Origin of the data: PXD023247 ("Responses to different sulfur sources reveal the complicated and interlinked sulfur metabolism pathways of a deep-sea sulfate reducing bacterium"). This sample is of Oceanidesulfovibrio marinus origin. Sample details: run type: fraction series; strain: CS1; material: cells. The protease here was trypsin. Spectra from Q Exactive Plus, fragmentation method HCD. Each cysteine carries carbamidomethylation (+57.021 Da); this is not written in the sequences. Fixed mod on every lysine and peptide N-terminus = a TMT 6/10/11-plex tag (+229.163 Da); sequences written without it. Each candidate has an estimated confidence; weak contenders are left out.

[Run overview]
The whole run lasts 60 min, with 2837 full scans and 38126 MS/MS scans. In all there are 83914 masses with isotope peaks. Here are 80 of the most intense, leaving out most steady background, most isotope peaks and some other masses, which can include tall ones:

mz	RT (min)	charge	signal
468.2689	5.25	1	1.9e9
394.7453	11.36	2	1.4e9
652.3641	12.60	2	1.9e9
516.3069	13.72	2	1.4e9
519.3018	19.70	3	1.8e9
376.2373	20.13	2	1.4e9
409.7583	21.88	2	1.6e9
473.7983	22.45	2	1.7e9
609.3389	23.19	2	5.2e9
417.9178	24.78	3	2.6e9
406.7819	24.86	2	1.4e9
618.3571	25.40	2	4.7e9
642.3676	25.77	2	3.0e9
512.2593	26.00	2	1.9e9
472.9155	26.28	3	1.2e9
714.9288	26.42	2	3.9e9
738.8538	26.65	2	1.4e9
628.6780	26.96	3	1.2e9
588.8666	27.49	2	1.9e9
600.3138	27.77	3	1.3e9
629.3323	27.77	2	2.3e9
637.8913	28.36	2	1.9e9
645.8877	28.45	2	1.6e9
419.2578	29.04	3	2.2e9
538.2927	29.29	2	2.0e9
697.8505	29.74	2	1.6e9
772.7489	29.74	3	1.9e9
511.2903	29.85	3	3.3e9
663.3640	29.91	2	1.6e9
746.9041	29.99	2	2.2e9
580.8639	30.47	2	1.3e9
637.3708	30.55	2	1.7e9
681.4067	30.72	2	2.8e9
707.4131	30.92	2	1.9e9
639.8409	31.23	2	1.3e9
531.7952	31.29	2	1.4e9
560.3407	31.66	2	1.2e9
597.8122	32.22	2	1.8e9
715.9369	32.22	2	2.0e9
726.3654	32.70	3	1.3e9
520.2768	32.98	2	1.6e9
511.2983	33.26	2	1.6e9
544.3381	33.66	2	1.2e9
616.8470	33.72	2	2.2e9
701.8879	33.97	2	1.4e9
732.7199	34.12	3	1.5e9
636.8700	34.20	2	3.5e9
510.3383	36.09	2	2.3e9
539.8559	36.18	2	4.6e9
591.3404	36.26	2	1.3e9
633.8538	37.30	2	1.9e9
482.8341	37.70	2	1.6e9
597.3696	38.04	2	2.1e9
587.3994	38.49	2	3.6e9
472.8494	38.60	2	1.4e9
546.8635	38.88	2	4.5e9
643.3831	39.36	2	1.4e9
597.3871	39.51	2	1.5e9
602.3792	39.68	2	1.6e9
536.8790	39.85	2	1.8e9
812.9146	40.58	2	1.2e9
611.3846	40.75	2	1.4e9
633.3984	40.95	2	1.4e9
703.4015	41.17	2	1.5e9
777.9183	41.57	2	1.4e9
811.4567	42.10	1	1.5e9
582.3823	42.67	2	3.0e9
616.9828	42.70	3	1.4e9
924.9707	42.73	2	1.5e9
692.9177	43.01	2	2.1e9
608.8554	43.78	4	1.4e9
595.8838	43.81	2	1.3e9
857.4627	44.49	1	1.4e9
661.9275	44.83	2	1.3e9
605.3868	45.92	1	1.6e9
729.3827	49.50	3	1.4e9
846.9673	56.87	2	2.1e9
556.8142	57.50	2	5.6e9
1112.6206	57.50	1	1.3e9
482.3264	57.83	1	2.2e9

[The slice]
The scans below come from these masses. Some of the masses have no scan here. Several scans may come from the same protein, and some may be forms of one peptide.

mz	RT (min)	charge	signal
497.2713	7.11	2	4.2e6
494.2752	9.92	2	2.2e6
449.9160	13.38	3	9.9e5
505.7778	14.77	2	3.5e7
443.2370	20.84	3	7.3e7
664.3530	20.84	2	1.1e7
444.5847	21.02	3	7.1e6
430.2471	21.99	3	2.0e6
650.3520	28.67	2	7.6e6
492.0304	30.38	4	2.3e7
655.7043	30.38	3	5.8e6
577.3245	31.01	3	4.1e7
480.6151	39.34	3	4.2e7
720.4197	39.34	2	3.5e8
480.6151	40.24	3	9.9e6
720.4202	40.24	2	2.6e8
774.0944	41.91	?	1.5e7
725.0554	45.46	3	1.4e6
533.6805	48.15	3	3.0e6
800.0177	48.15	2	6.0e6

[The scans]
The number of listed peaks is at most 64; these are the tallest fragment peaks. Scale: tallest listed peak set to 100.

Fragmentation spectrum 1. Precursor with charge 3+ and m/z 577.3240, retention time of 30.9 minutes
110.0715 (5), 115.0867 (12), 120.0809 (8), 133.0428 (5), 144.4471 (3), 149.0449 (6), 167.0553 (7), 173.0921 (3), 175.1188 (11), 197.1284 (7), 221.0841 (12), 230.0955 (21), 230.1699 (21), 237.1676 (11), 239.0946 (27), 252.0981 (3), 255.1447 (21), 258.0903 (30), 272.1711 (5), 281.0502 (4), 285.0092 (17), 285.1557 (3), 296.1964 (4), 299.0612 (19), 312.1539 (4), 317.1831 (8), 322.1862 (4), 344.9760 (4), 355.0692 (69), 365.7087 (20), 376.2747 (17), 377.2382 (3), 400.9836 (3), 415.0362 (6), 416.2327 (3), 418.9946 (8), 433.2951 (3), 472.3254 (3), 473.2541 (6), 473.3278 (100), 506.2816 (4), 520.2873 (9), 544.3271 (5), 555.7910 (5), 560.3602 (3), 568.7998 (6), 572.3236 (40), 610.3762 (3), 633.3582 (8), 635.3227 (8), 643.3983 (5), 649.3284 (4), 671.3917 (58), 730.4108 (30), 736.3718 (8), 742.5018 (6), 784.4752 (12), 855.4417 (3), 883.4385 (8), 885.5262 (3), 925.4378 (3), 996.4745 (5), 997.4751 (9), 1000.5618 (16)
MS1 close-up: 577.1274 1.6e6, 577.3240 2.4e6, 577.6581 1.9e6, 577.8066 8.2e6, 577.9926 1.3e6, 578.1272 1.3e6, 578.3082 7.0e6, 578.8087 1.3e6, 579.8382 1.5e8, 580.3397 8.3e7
Matched peaks: 376.27 (y1); 473.33 (y2); 237.17 (y2²⁺); 633.36 (y3); 317.18 (y3²⁺); 730.41 (y4); 365.71 (y4²⁺); 416.23 (b2); 473.25 (b3); 572.32 (b4); 671.39 (b5); 784.48 (b6); 885.53 (b7); 544.33 (a4); 643.40 (a5); 230.10 (internal PC-CO); 258.09 (internal PC); 133.04 (Imm-C(cam)); 230.17 (intact tag)
Call: GEGVVITDPCPK
Estimated probability: 99%
Probably co-isolated: FEETFPR, 2+, precursor 577.81. Ions: 175.12 (y1); 272.17 (y2); 506.28 (b2); 520.29 (y4); 635.32 (b3); 649.33 (y5); 736.37 (b4); 883.44 (b5)

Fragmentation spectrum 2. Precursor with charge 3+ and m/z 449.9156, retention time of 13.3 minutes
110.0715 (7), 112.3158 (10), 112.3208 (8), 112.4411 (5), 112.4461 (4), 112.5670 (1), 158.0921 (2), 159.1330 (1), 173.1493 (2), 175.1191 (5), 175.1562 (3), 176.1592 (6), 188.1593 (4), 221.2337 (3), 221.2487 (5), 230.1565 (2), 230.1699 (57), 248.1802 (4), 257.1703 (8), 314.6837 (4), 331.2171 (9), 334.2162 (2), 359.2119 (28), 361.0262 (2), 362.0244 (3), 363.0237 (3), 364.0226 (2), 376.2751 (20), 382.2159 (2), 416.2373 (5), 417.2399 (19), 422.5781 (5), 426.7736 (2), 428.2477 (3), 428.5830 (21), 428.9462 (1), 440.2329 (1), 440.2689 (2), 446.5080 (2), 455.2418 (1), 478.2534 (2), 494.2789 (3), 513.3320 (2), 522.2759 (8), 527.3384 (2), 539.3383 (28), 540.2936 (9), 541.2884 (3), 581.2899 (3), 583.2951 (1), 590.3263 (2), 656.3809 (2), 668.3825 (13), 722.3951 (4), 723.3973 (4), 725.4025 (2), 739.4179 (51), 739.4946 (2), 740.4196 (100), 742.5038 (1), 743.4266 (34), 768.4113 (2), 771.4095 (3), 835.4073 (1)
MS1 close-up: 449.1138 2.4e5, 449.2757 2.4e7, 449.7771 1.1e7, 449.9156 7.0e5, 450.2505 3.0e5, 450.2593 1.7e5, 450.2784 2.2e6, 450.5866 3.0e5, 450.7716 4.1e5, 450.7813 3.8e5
Matched peaks: 376.28 (y1); 513.33 (y2); 257.17 (y2²⁺); 314.68 (y3²⁺); 478.25 (b2); 835.41 (b5); 527.34 (b3-CH4SO); 656.38 (b4-CH4SO); 771.41 (b5-CH4SO); 428.58 (parent-CH4SO³⁺); 110.07 (Imm-H); 230.17 (intact tag)
Call: M(ox)TLEDHK
Estimated probability: 90%

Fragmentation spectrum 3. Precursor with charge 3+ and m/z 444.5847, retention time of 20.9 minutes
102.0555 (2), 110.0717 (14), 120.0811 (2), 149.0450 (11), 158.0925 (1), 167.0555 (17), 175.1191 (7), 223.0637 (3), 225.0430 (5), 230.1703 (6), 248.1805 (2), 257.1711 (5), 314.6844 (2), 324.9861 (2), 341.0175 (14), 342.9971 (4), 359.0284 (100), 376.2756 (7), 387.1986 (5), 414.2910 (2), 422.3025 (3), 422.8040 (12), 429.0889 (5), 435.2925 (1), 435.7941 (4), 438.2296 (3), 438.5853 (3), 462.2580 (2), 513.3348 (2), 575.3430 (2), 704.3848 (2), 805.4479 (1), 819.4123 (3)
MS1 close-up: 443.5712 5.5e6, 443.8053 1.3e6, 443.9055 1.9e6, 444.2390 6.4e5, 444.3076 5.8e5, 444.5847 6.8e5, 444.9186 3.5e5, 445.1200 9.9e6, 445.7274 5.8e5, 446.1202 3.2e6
Relative to scan 2, the neutral mass is about 15.99 Da lighter. Shared peaks include scan 2's y1, y2, y2²⁺ and y3²⁺. Shifted by that mass: that scan's b2 to 462.26, b5 to 819.41.
Matched peaks: 376.28 (y1); 513.33 (y2); 257.17 (y2²⁺); 314.68 (y3²⁺); 462.26 (b2); 575.34 (b3); 704.38 (b4); 819.41 (b5); 438.59 (parent-H2O³⁺); 102.06 (Imm-E); 110.07 (Imm-H); 230.17 (intact tag)
Call: MTLEDHK
Estimated probability: 99%

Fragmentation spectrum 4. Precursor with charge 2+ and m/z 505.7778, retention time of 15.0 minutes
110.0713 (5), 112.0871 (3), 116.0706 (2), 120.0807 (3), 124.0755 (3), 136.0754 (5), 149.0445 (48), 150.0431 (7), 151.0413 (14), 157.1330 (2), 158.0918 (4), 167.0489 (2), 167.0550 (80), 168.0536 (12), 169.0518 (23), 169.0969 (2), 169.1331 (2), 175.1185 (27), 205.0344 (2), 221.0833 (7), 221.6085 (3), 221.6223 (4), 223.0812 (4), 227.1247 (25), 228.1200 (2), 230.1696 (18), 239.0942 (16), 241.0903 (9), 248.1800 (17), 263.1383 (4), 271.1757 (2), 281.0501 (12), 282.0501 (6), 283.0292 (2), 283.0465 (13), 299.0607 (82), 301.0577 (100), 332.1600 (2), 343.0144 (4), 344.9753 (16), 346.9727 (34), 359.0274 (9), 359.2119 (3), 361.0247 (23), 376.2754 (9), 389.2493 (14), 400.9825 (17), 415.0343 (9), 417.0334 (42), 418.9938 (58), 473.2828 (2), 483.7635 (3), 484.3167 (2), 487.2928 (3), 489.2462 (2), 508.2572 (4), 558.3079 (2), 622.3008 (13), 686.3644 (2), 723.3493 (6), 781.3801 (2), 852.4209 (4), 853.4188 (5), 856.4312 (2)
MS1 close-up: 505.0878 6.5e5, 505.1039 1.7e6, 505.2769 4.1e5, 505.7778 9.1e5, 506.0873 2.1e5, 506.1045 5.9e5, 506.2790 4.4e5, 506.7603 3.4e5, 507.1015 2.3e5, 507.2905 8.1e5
Matched peaks: -
Call: no confident match

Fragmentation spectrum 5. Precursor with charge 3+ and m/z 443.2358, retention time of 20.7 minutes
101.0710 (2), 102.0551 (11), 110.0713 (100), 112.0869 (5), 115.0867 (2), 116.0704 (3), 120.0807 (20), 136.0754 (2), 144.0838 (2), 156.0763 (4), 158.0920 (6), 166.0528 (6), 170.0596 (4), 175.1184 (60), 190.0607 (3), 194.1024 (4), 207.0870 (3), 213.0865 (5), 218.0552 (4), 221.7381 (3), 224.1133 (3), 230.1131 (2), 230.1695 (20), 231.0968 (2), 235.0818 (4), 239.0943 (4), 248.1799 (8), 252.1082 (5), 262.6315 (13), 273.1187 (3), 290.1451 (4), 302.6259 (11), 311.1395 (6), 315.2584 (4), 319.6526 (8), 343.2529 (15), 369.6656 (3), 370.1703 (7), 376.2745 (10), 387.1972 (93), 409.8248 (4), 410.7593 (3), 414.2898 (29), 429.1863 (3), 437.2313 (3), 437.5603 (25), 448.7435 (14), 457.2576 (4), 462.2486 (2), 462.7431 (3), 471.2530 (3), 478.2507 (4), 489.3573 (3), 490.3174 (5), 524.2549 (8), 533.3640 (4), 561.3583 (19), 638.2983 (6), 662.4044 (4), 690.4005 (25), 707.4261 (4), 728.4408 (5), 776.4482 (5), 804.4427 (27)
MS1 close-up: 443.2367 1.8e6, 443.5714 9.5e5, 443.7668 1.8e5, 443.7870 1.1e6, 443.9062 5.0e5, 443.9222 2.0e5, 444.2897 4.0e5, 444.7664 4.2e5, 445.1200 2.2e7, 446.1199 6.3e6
Matched peaks: 175.12 (y1); 290.15 (y2); 387.20 (y3); 194.10 (y3²⁺); 524.25 (y4); 262.63 (y4²⁺); 638.30 (y5); 319.65 (y5²⁺); 343.25 (b1); 414.29 (b2); 561.36 (b3); 690.40 (b4); 804.44 (b5); 471.25 (b6²⁺); 158.09 (y1-NH3); 273.12 (y2-NH3); 370.17 (y3-NH3); 311.14 (y5-NH3²⁺); 462.25 (b6-H2O²⁺); 462.74 (b6-NH3²⁺); 315.26 (a1); 533.36 (a3); 662.40 (a4); 776.45 (a5); 437.23 (parent-H2O³⁺); 437.56 (parent-NH3³⁺); 213.09 (internal PD); 224.11 (internal NH-CO); 252.11 (internal NH); 102.06 (Imm-E); 110.07 (Imm-H); 112.09 (Imm-R-NH3); 120.08 (Imm-F); 230.17 (intact tag)
Call: LAFENHPDR
Estimated probability: 99%

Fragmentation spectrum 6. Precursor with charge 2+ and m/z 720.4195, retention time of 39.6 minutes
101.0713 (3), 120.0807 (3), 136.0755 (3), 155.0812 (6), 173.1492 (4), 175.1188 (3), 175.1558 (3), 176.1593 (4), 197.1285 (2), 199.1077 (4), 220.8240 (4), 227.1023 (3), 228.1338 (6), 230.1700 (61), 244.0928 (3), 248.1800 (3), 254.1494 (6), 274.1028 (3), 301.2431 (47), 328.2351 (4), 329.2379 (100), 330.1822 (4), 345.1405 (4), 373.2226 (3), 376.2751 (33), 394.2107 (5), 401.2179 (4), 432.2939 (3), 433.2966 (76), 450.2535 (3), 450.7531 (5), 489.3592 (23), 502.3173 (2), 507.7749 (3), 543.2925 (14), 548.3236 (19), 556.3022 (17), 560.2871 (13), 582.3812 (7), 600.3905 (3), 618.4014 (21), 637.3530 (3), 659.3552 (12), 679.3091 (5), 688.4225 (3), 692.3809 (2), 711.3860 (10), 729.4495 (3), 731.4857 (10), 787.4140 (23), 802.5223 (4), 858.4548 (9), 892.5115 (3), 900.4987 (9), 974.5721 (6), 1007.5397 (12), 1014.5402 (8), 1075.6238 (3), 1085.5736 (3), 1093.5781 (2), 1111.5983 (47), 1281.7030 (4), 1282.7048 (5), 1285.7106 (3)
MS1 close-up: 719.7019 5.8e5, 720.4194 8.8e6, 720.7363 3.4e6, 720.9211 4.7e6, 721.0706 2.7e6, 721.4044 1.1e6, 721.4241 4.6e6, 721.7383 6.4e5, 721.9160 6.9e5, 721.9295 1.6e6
Matched peaks: 376.28 (y1); 433.30 (y2); 548.32 (y3); 711.39 (y4); 858.45 (y5); 1014.54 (y7); 507.77 (y7²⁺); 1111.60 (y8); 556.30 (y8²⁺); 329.24 (b1); 582.38 (b4); 729.45 (b5); 892.51 (b6); 1007.54 (b7); 301.24 (a1); 155.08 (internal PG); 254.15 (internal PGV); 401.22 (internal PGVF); 679.31 (internal PGVFYN(deam)); 120.08 (Imm-F); 136.08 (Imm-Y); 230.17 (intact tag)
Call: VPGVFYN(deam)GK
Estimated probability: 99%

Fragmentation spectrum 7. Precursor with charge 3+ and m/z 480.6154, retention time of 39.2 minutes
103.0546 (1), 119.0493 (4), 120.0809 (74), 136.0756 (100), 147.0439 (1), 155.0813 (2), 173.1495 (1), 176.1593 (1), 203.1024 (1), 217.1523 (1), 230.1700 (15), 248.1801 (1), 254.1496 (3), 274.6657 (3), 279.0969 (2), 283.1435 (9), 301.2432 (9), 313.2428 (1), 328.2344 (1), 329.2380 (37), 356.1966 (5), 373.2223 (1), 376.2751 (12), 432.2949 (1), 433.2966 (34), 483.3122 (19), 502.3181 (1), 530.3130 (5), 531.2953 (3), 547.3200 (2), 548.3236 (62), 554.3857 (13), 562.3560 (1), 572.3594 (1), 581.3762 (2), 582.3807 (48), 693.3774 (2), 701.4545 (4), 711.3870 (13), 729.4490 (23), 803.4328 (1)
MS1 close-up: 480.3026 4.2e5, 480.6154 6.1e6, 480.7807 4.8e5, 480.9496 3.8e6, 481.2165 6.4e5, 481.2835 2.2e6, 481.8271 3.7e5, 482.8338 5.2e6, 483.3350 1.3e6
The same neutral mass as scan 6, at another charge and at about the same time. Recurring here: that scan's b1, b4, b5, y1, y2, y3 and y4.
Matched peaks: 376.28 (y1); 433.30 (y2); 217.15 (y2²⁺); 548.32 (y3); 274.67 (y3²⁺); 711.39 (y4); 356.20 (y4²⁺); 329.24 (b1); 483.31 (b3); 582.38 (b4); 729.45 (b5); 530.31 (y3-H2O); 531.30 (y3-NH3); 693.38 (y4-H2O); 301.24 (a1); 554.39 (a4); 701.45 (a5); 155.08 (internal PG); 254.15 (internal PGV); 279.10 (internal YN(deam)); 120.08 (Imm-F); 136.08 (Imm-Y); 230.17 (intact tag)
Call: VPGVFYN(deam)GK
Estimated probability: 99%

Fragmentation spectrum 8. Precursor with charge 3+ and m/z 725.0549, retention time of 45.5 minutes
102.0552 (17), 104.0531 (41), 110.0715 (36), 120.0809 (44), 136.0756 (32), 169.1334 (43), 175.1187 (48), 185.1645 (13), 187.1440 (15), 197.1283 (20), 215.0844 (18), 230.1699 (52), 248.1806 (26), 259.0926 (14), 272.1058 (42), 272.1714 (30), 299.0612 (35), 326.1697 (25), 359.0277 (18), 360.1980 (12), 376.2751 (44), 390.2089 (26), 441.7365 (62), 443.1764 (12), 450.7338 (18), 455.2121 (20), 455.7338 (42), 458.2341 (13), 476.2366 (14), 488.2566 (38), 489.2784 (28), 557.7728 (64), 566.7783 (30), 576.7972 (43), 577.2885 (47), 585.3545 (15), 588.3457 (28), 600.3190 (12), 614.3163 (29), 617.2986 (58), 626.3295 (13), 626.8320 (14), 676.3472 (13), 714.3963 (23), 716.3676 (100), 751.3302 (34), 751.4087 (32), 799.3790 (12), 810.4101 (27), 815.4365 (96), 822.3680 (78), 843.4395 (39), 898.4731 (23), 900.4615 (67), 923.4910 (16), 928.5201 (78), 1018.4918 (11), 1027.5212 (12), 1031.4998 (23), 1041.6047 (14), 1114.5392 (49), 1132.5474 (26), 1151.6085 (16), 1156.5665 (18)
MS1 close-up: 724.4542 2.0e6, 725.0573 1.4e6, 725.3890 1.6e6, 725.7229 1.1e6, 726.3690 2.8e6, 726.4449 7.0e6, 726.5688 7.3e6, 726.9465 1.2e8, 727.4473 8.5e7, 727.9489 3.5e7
Matched peaks: 175.12 (y1); 360.20 (y3); 488.26 (y4); 617.30 (y5); 716.37 (y6); 815.44 (y7); 928.52 (y8); 1041.60 (y9); 585.35 (b3); 714.40 (b4); 843.44 (b5); 900.46 (b6); 1031.50 (b7); 1132.55 (b8); 1114.54 (b8-H2O); 102.06 (Imm-E); 104.05 (Imm-M); 230.17 (intact tag)
Call: QLNEEGMTILVVEQNAR
Estimated probability: 99%

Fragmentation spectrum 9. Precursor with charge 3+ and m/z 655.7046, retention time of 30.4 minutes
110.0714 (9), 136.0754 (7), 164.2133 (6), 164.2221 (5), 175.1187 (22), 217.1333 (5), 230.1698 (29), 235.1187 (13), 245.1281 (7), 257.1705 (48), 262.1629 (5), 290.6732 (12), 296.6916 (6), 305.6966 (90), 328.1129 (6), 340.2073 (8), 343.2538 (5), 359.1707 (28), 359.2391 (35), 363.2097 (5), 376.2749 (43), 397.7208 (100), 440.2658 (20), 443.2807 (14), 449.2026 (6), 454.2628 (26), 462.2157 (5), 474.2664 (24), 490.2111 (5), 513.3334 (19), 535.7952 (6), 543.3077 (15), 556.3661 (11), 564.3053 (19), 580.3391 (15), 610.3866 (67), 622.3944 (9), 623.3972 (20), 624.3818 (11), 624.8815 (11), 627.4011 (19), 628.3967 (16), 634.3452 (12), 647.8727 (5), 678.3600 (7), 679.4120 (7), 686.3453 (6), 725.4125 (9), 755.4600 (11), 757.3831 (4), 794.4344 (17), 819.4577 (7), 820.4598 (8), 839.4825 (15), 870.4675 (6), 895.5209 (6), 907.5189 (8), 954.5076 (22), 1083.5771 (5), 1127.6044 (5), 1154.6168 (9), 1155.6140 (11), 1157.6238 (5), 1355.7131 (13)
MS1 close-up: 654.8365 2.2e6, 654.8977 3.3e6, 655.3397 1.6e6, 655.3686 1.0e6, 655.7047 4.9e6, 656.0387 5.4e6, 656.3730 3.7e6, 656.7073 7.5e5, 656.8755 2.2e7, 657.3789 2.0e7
Matched peaks: 376.27 (y1); 513.33 (y2); 257.17 (y2²⁺); 610.39 (y3); 305.70 (y3²⁺); 725.41 (y4); 363.21 (y4²⁺); 895.52 (y6); 443.28 (b2); 580.34 (b3); 290.67 (b3²⁺); 679.41 (b4); 340.21 (b4²⁺); 794.43 (b5); 397.72 (b5²⁺); 907.52 (b6); 454.26 (b6²⁺); 535.80 (b7²⁺); 1127.60 (b8); 564.31 (b8²⁺); 1355.71 (b10); 678.36 (b10²⁺); 235.12 (internal PH); 449.20 (internal DIYG); 110.07 (Imm-H); 136.08 (Imm-Y); 230.17 (intact tag)
Call: VNHVDIYGIDPHK
Estimated probability: 99%

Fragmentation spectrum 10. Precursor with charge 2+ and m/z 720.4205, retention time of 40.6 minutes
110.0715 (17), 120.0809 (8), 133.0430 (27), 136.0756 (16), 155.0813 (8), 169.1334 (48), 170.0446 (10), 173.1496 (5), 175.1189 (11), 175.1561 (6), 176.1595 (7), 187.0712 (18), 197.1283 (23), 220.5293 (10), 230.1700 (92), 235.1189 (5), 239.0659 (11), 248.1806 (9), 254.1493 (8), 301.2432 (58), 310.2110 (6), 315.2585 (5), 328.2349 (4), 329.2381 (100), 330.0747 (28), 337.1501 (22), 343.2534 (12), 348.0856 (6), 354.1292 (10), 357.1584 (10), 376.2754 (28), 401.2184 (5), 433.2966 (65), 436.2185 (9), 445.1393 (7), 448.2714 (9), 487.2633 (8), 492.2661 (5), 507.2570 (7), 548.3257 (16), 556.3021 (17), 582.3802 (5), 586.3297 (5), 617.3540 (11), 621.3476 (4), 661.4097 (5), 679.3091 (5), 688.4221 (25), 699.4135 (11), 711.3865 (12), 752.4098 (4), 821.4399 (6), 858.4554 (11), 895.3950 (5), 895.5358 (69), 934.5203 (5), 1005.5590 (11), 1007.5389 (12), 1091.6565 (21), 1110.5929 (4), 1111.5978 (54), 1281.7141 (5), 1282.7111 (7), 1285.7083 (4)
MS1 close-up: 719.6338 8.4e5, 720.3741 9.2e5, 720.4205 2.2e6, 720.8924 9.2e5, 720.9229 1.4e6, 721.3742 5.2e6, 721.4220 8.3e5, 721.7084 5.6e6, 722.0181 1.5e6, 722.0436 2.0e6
Same precursor as scan 6. The peaks in common include scan 6's b7, y1, y2, y3, y4, y5, y8 and y8²⁺.
Matched peaks: 376.28 (y1); 433.30 (y2); 548.33 (y3); 711.39 (y4); 858.46 (y5); 1111.60 (y8); 556.30 (y8²⁺); 329.24 (b1); 582.38 (b4); 1007.54 (b7); 301.24 (a1); 254.15 (internal PGV); 401.22 (internal PGVF); 679.31 (internal PGVFYN(deam)); 120.08 (Imm-F); 136.08 (Imm-Y); 230.17 (intact tag)
Call: VPGVFYN(deam)GK
Estimated probability: 99%

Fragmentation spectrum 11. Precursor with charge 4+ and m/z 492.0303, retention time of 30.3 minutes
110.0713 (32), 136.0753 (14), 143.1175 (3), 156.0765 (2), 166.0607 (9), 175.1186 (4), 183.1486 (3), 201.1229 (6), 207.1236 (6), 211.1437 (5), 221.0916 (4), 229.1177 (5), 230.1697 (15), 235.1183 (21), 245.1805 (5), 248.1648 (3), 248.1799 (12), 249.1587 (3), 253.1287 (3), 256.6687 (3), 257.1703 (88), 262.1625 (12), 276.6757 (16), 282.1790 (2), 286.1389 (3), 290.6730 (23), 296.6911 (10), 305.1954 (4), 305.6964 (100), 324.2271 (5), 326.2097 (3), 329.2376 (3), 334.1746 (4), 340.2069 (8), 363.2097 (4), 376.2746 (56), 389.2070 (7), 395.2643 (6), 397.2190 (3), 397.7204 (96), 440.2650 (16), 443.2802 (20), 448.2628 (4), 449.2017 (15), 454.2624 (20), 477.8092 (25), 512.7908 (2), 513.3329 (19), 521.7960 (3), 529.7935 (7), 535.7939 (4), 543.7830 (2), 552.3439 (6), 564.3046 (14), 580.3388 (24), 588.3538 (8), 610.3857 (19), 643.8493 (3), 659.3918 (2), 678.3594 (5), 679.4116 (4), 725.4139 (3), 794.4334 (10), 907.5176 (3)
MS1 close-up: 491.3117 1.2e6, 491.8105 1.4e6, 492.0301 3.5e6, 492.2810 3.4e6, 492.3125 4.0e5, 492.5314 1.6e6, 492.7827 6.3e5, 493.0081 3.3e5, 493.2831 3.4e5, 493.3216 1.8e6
Same neutral mass as scan 9, in a different charge state and at about the same time. The peaks in common include that scan's b10²⁺, y1, y2, y2²⁺, y3, y3²⁺, y4 and y4²⁺.
Matched peaks: 376.27 (y1); 513.33 (y2); 257.17 (y2²⁺); 610.39 (y3); 305.70 (y3²⁺); 725.41 (y4); 363.21 (y4²⁺); 448.26 (y6²⁺); 529.79 (y7²⁺); 643.85 (y9²⁺); 329.24 (b1); 443.28 (b2); 580.34 (b3); 290.67 (b3²⁺); 679.41 (b4); 340.21 (b4²⁺); 794.43 (b5); 397.72 (b5²⁺); 907.52 (b6); 454.26 (b6²⁺); 535.79 (b7²⁺); 564.30 (b8²⁺); 678.36 (b10²⁺); 389.21 (b5-NH3²⁺); 552.34 (a3); 201.12 (internal DI-CO); 207.12 (internal PH-CO); 221.09 (internal YG); 229.12 (internal DI); 235.12 (internal PH); 286.14 (internal GID); 334.17 (internal IYG); 449.20 (internal DIYG); 110.07 (Imm-H); 136.08 (Imm-Y); 230.17 (intact tag)
Call: VNHVDIYGIDPHK
Estimated probability: 99%

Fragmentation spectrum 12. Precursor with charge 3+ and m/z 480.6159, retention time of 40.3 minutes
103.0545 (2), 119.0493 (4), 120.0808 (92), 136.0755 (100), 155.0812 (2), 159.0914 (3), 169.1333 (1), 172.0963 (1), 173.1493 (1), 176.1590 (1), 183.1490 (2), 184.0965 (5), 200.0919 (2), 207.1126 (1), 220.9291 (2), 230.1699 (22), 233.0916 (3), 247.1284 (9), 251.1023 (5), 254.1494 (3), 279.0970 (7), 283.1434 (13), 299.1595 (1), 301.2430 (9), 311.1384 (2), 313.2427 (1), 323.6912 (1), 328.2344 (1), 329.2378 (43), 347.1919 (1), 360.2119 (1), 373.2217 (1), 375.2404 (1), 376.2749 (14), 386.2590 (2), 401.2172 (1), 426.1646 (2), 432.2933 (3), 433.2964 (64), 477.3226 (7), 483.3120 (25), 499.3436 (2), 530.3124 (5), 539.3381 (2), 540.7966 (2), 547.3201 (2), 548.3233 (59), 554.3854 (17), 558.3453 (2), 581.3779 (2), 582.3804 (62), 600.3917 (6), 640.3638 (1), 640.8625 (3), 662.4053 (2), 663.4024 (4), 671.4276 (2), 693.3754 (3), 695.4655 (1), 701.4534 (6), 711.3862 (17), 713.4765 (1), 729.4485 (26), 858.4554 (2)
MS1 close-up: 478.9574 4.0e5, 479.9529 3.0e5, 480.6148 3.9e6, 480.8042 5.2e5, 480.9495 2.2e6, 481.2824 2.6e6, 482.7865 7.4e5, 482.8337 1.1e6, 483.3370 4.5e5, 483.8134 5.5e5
The same neutral mass as scan 10, at another charge and at about the same time. Recurring here: scan 10's b1, b4, y1, y2, y3, y4 and y5.
Matched peaks: 376.27 (y1); 433.30 (y2); 548.32 (y3); 711.39 (y4); 858.46 (y5); 329.24 (b1); 483.31 (b3); 582.38 (b4); 729.45 (b5); 530.31 (y3-H2O); 693.38 (y4-H2O); 301.24 (a1); 554.39 (a4); 701.45 (a5); 155.08 (internal PG); 251.10 (internal YN(deam)-CO); 254.15 (internal PGV); 279.10 (internal YN(deam)); 283.14 (internal FY-CO); 311.14 (internal FY); 401.22 (internal PGVF); 426.16 (internal FYN(deam)); 120.08 (Imm-F); 136.08 (Imm-Y); 230.17 (intact tag)
Call: VPGVFYN(deam)GK
Estimated probability: 99%

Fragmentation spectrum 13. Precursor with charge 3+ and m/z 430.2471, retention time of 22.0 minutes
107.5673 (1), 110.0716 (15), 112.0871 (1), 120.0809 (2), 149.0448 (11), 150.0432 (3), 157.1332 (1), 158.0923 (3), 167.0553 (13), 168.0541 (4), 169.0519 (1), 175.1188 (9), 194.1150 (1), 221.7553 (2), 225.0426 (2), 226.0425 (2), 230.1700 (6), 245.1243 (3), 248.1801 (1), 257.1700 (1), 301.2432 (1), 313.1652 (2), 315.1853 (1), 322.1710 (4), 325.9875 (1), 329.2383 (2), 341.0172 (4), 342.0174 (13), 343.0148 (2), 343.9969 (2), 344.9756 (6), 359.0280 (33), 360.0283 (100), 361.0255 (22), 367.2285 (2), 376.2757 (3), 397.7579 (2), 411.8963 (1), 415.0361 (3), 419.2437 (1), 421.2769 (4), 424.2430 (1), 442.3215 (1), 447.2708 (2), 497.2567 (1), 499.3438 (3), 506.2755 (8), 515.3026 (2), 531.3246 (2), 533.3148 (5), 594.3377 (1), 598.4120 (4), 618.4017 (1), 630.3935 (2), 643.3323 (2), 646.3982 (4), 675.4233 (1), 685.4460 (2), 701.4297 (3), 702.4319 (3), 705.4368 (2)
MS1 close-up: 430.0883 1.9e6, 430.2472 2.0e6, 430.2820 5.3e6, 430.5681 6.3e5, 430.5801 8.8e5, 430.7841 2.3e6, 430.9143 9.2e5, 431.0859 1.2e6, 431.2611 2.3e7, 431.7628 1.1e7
Matched peaks: 175.12 (y1); 419.24 (y3); 506.28 (y4); 643.33 (y5); 322.17 (y5²⁺); 533.31 (b3); 646.40 (b4); 158.09 (y1-NH3); 313.17 (y5-H2O²⁺); 515.30 (b3-H2O); 618.40 (a4); 424.24 (parent-H2O³⁺); 110.07 (Imm-H); 112.09 (Imm-R-NH3); 230.17 (intact tag)
Call: TTTLHSIMR
Estimated probability: 99%

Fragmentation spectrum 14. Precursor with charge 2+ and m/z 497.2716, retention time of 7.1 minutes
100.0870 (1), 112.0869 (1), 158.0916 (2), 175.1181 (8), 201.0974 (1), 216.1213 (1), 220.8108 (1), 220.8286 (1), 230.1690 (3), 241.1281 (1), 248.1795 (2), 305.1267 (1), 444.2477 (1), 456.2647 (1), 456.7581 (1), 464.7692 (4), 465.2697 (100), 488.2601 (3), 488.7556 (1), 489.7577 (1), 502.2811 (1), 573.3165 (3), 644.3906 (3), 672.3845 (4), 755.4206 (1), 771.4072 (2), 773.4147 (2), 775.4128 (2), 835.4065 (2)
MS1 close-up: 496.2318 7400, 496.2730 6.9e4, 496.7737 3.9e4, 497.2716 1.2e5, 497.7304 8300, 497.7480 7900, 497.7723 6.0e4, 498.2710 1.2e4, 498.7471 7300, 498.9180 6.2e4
Matched peaks: 175.12 (y1); 502.28 (b3); 573.32 (b4); 672.38 (b5); 158.09 (y1-NH3); 305.13 (y2-NH3); 755.42 (b6-CH4SO); 644.39 (a5); 465.27 (parent-CH4SO²⁺); 488.26 (parent-H2O²⁺); 488.76 (parent-NH3²⁺); 112.09 (Imm-R-NH3); 230.17 (intact tag)
Call: GTNAVM(ox)R
Estimated probability: 90%

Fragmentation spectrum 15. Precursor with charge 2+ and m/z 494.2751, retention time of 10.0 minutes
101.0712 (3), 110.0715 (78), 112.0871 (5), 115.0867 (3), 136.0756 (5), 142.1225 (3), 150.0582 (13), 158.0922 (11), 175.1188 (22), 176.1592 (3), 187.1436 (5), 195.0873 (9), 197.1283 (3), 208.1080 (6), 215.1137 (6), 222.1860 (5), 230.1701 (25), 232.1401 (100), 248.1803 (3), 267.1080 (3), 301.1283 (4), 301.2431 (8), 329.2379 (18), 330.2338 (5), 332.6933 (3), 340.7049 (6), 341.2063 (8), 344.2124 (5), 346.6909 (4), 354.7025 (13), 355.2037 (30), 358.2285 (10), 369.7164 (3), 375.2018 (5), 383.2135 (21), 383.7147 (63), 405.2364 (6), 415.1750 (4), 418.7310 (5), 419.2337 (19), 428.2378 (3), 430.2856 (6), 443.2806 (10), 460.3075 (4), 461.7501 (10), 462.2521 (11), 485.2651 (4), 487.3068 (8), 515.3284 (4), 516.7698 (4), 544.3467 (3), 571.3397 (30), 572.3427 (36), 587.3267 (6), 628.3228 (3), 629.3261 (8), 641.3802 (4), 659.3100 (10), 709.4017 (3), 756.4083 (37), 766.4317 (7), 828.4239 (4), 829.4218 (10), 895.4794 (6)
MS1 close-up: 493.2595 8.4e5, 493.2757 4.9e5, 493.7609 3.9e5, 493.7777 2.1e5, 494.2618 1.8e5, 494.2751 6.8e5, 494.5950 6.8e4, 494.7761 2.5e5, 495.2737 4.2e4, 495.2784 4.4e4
Matched peaks: 175.12 (y1); 232.14 (y2); 659.31 (y7); 329.24 (b1); 430.29 (b2); 487.31 (b3); 641.38 (b5); 756.41 (b6); 158.09 (y1-NH3); 215.11 (y2-NH3); 301.24 (a1); 485.27 (parent-H2O²⁺); 112.09 (Imm-R-NH3); 230.17 (intact tag)
Call: VTGPGDGR
Estimated probability: 99%

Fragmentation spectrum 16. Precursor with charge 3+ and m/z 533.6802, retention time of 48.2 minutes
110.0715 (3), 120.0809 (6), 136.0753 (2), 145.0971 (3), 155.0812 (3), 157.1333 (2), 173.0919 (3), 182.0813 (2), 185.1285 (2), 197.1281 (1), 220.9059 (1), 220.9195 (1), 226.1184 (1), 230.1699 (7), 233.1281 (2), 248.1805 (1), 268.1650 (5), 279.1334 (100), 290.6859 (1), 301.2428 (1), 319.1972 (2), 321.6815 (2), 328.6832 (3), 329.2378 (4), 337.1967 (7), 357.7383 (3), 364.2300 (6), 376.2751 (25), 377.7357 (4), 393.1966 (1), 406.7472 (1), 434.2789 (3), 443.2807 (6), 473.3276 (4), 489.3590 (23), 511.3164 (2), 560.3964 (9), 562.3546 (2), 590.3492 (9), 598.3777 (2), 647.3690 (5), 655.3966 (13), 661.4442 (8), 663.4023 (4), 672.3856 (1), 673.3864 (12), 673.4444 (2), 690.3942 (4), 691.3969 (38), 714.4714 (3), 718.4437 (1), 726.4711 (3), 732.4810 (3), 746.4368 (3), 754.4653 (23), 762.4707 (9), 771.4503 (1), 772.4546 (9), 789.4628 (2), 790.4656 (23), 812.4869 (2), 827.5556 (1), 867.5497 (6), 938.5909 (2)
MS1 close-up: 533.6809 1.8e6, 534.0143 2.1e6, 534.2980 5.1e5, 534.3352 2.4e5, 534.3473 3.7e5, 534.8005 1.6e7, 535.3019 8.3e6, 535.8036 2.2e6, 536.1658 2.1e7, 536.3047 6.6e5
Matched peaks: 376.28 (y1); 489.36 (y2); 560.40 (y3); 661.44 (y4); 732.48 (y5); 598.38 (b4); 655.40 (b5); 754.47 (b6); 867.55 (b7); 938.59 (b8); 714.47 (y5-H2O); 357.74 (y5-H2O²⁺); 827.56 (y6-H2O); 726.47 (a6); 230.17 (intact tag)
Call: PLGTGVLATAIK
Estimated probability: 99%

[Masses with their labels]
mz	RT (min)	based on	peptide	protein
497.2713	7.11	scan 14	GTNAVM(ox)R	dnaJ
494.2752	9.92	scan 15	VTGPGDGR	selD
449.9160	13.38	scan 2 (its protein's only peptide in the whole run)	M(ox)TLEDHK	Uncharacterized protein (A0A6P1ZQ12) (rests on one peptide)
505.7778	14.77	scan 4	not assigned	-
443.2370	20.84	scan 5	LAFENHPDR	dnaJ
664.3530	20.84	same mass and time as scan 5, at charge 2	LAFENHPDR	dnaJ
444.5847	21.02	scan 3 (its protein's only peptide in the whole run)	MTLEDHK	Uncharacterized protein (A0A6P1ZQ12) (rests on one peptide)
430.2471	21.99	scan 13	TTTLHSIMR	ABC transporter ATP-binding protein (A0A6P1ZGS9)
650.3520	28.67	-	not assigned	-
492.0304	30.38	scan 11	VNHVDIYGIDPHK	rplY
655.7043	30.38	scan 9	VNHVDIYGIDPHK	rplY
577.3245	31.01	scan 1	GEGVVITDPCPK	dnaJ
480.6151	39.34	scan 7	VPGVFYN(deam)GK	rplY
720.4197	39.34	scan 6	VPGVFYN(deam)GK	rplY
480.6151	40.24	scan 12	VPGVFYN(deam)GK	rplY
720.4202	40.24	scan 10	VPGVFYN(deam)GK	rplY
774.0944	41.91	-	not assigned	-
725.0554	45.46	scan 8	QLNEEGMTILVVEQNAR	ABC transporter ATP-binding protein (A0A6P1ZGS9)
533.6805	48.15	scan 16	PLGTGVLATAIK	selD
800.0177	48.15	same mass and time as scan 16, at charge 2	PLGTGVLATAIK	selD

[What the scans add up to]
- Scans 1, 5 and 14: 3 peptides of Chaperone protein DnaJ (dnaJ, A0ABX6NNV1). These scans cover residues 29-37, 194-205 and 210-216 of its 377 residues.
- Scans 6, 7, 9, 10, 11 and 12: 2 peptides of Large ribosomal subunit protein bL25 (rplY, A0A6P1ZMI1). These scans cover residues 30-38 and 93-105 of its 218 residues.
- Scans 8 and 13: 2 peptides of ABC transporter ATP-binding protein (DQK91_13675, A0A6P1ZGS9). These scans cover residues 42-50 and 187-203 of its 242 residues.
- Scans 15 and 16: 2 peptides of Selenide, water dikinase (selD, A0A6P1ZGE6). These scans cover residues 179-190 and 343-350 of its 357 residues.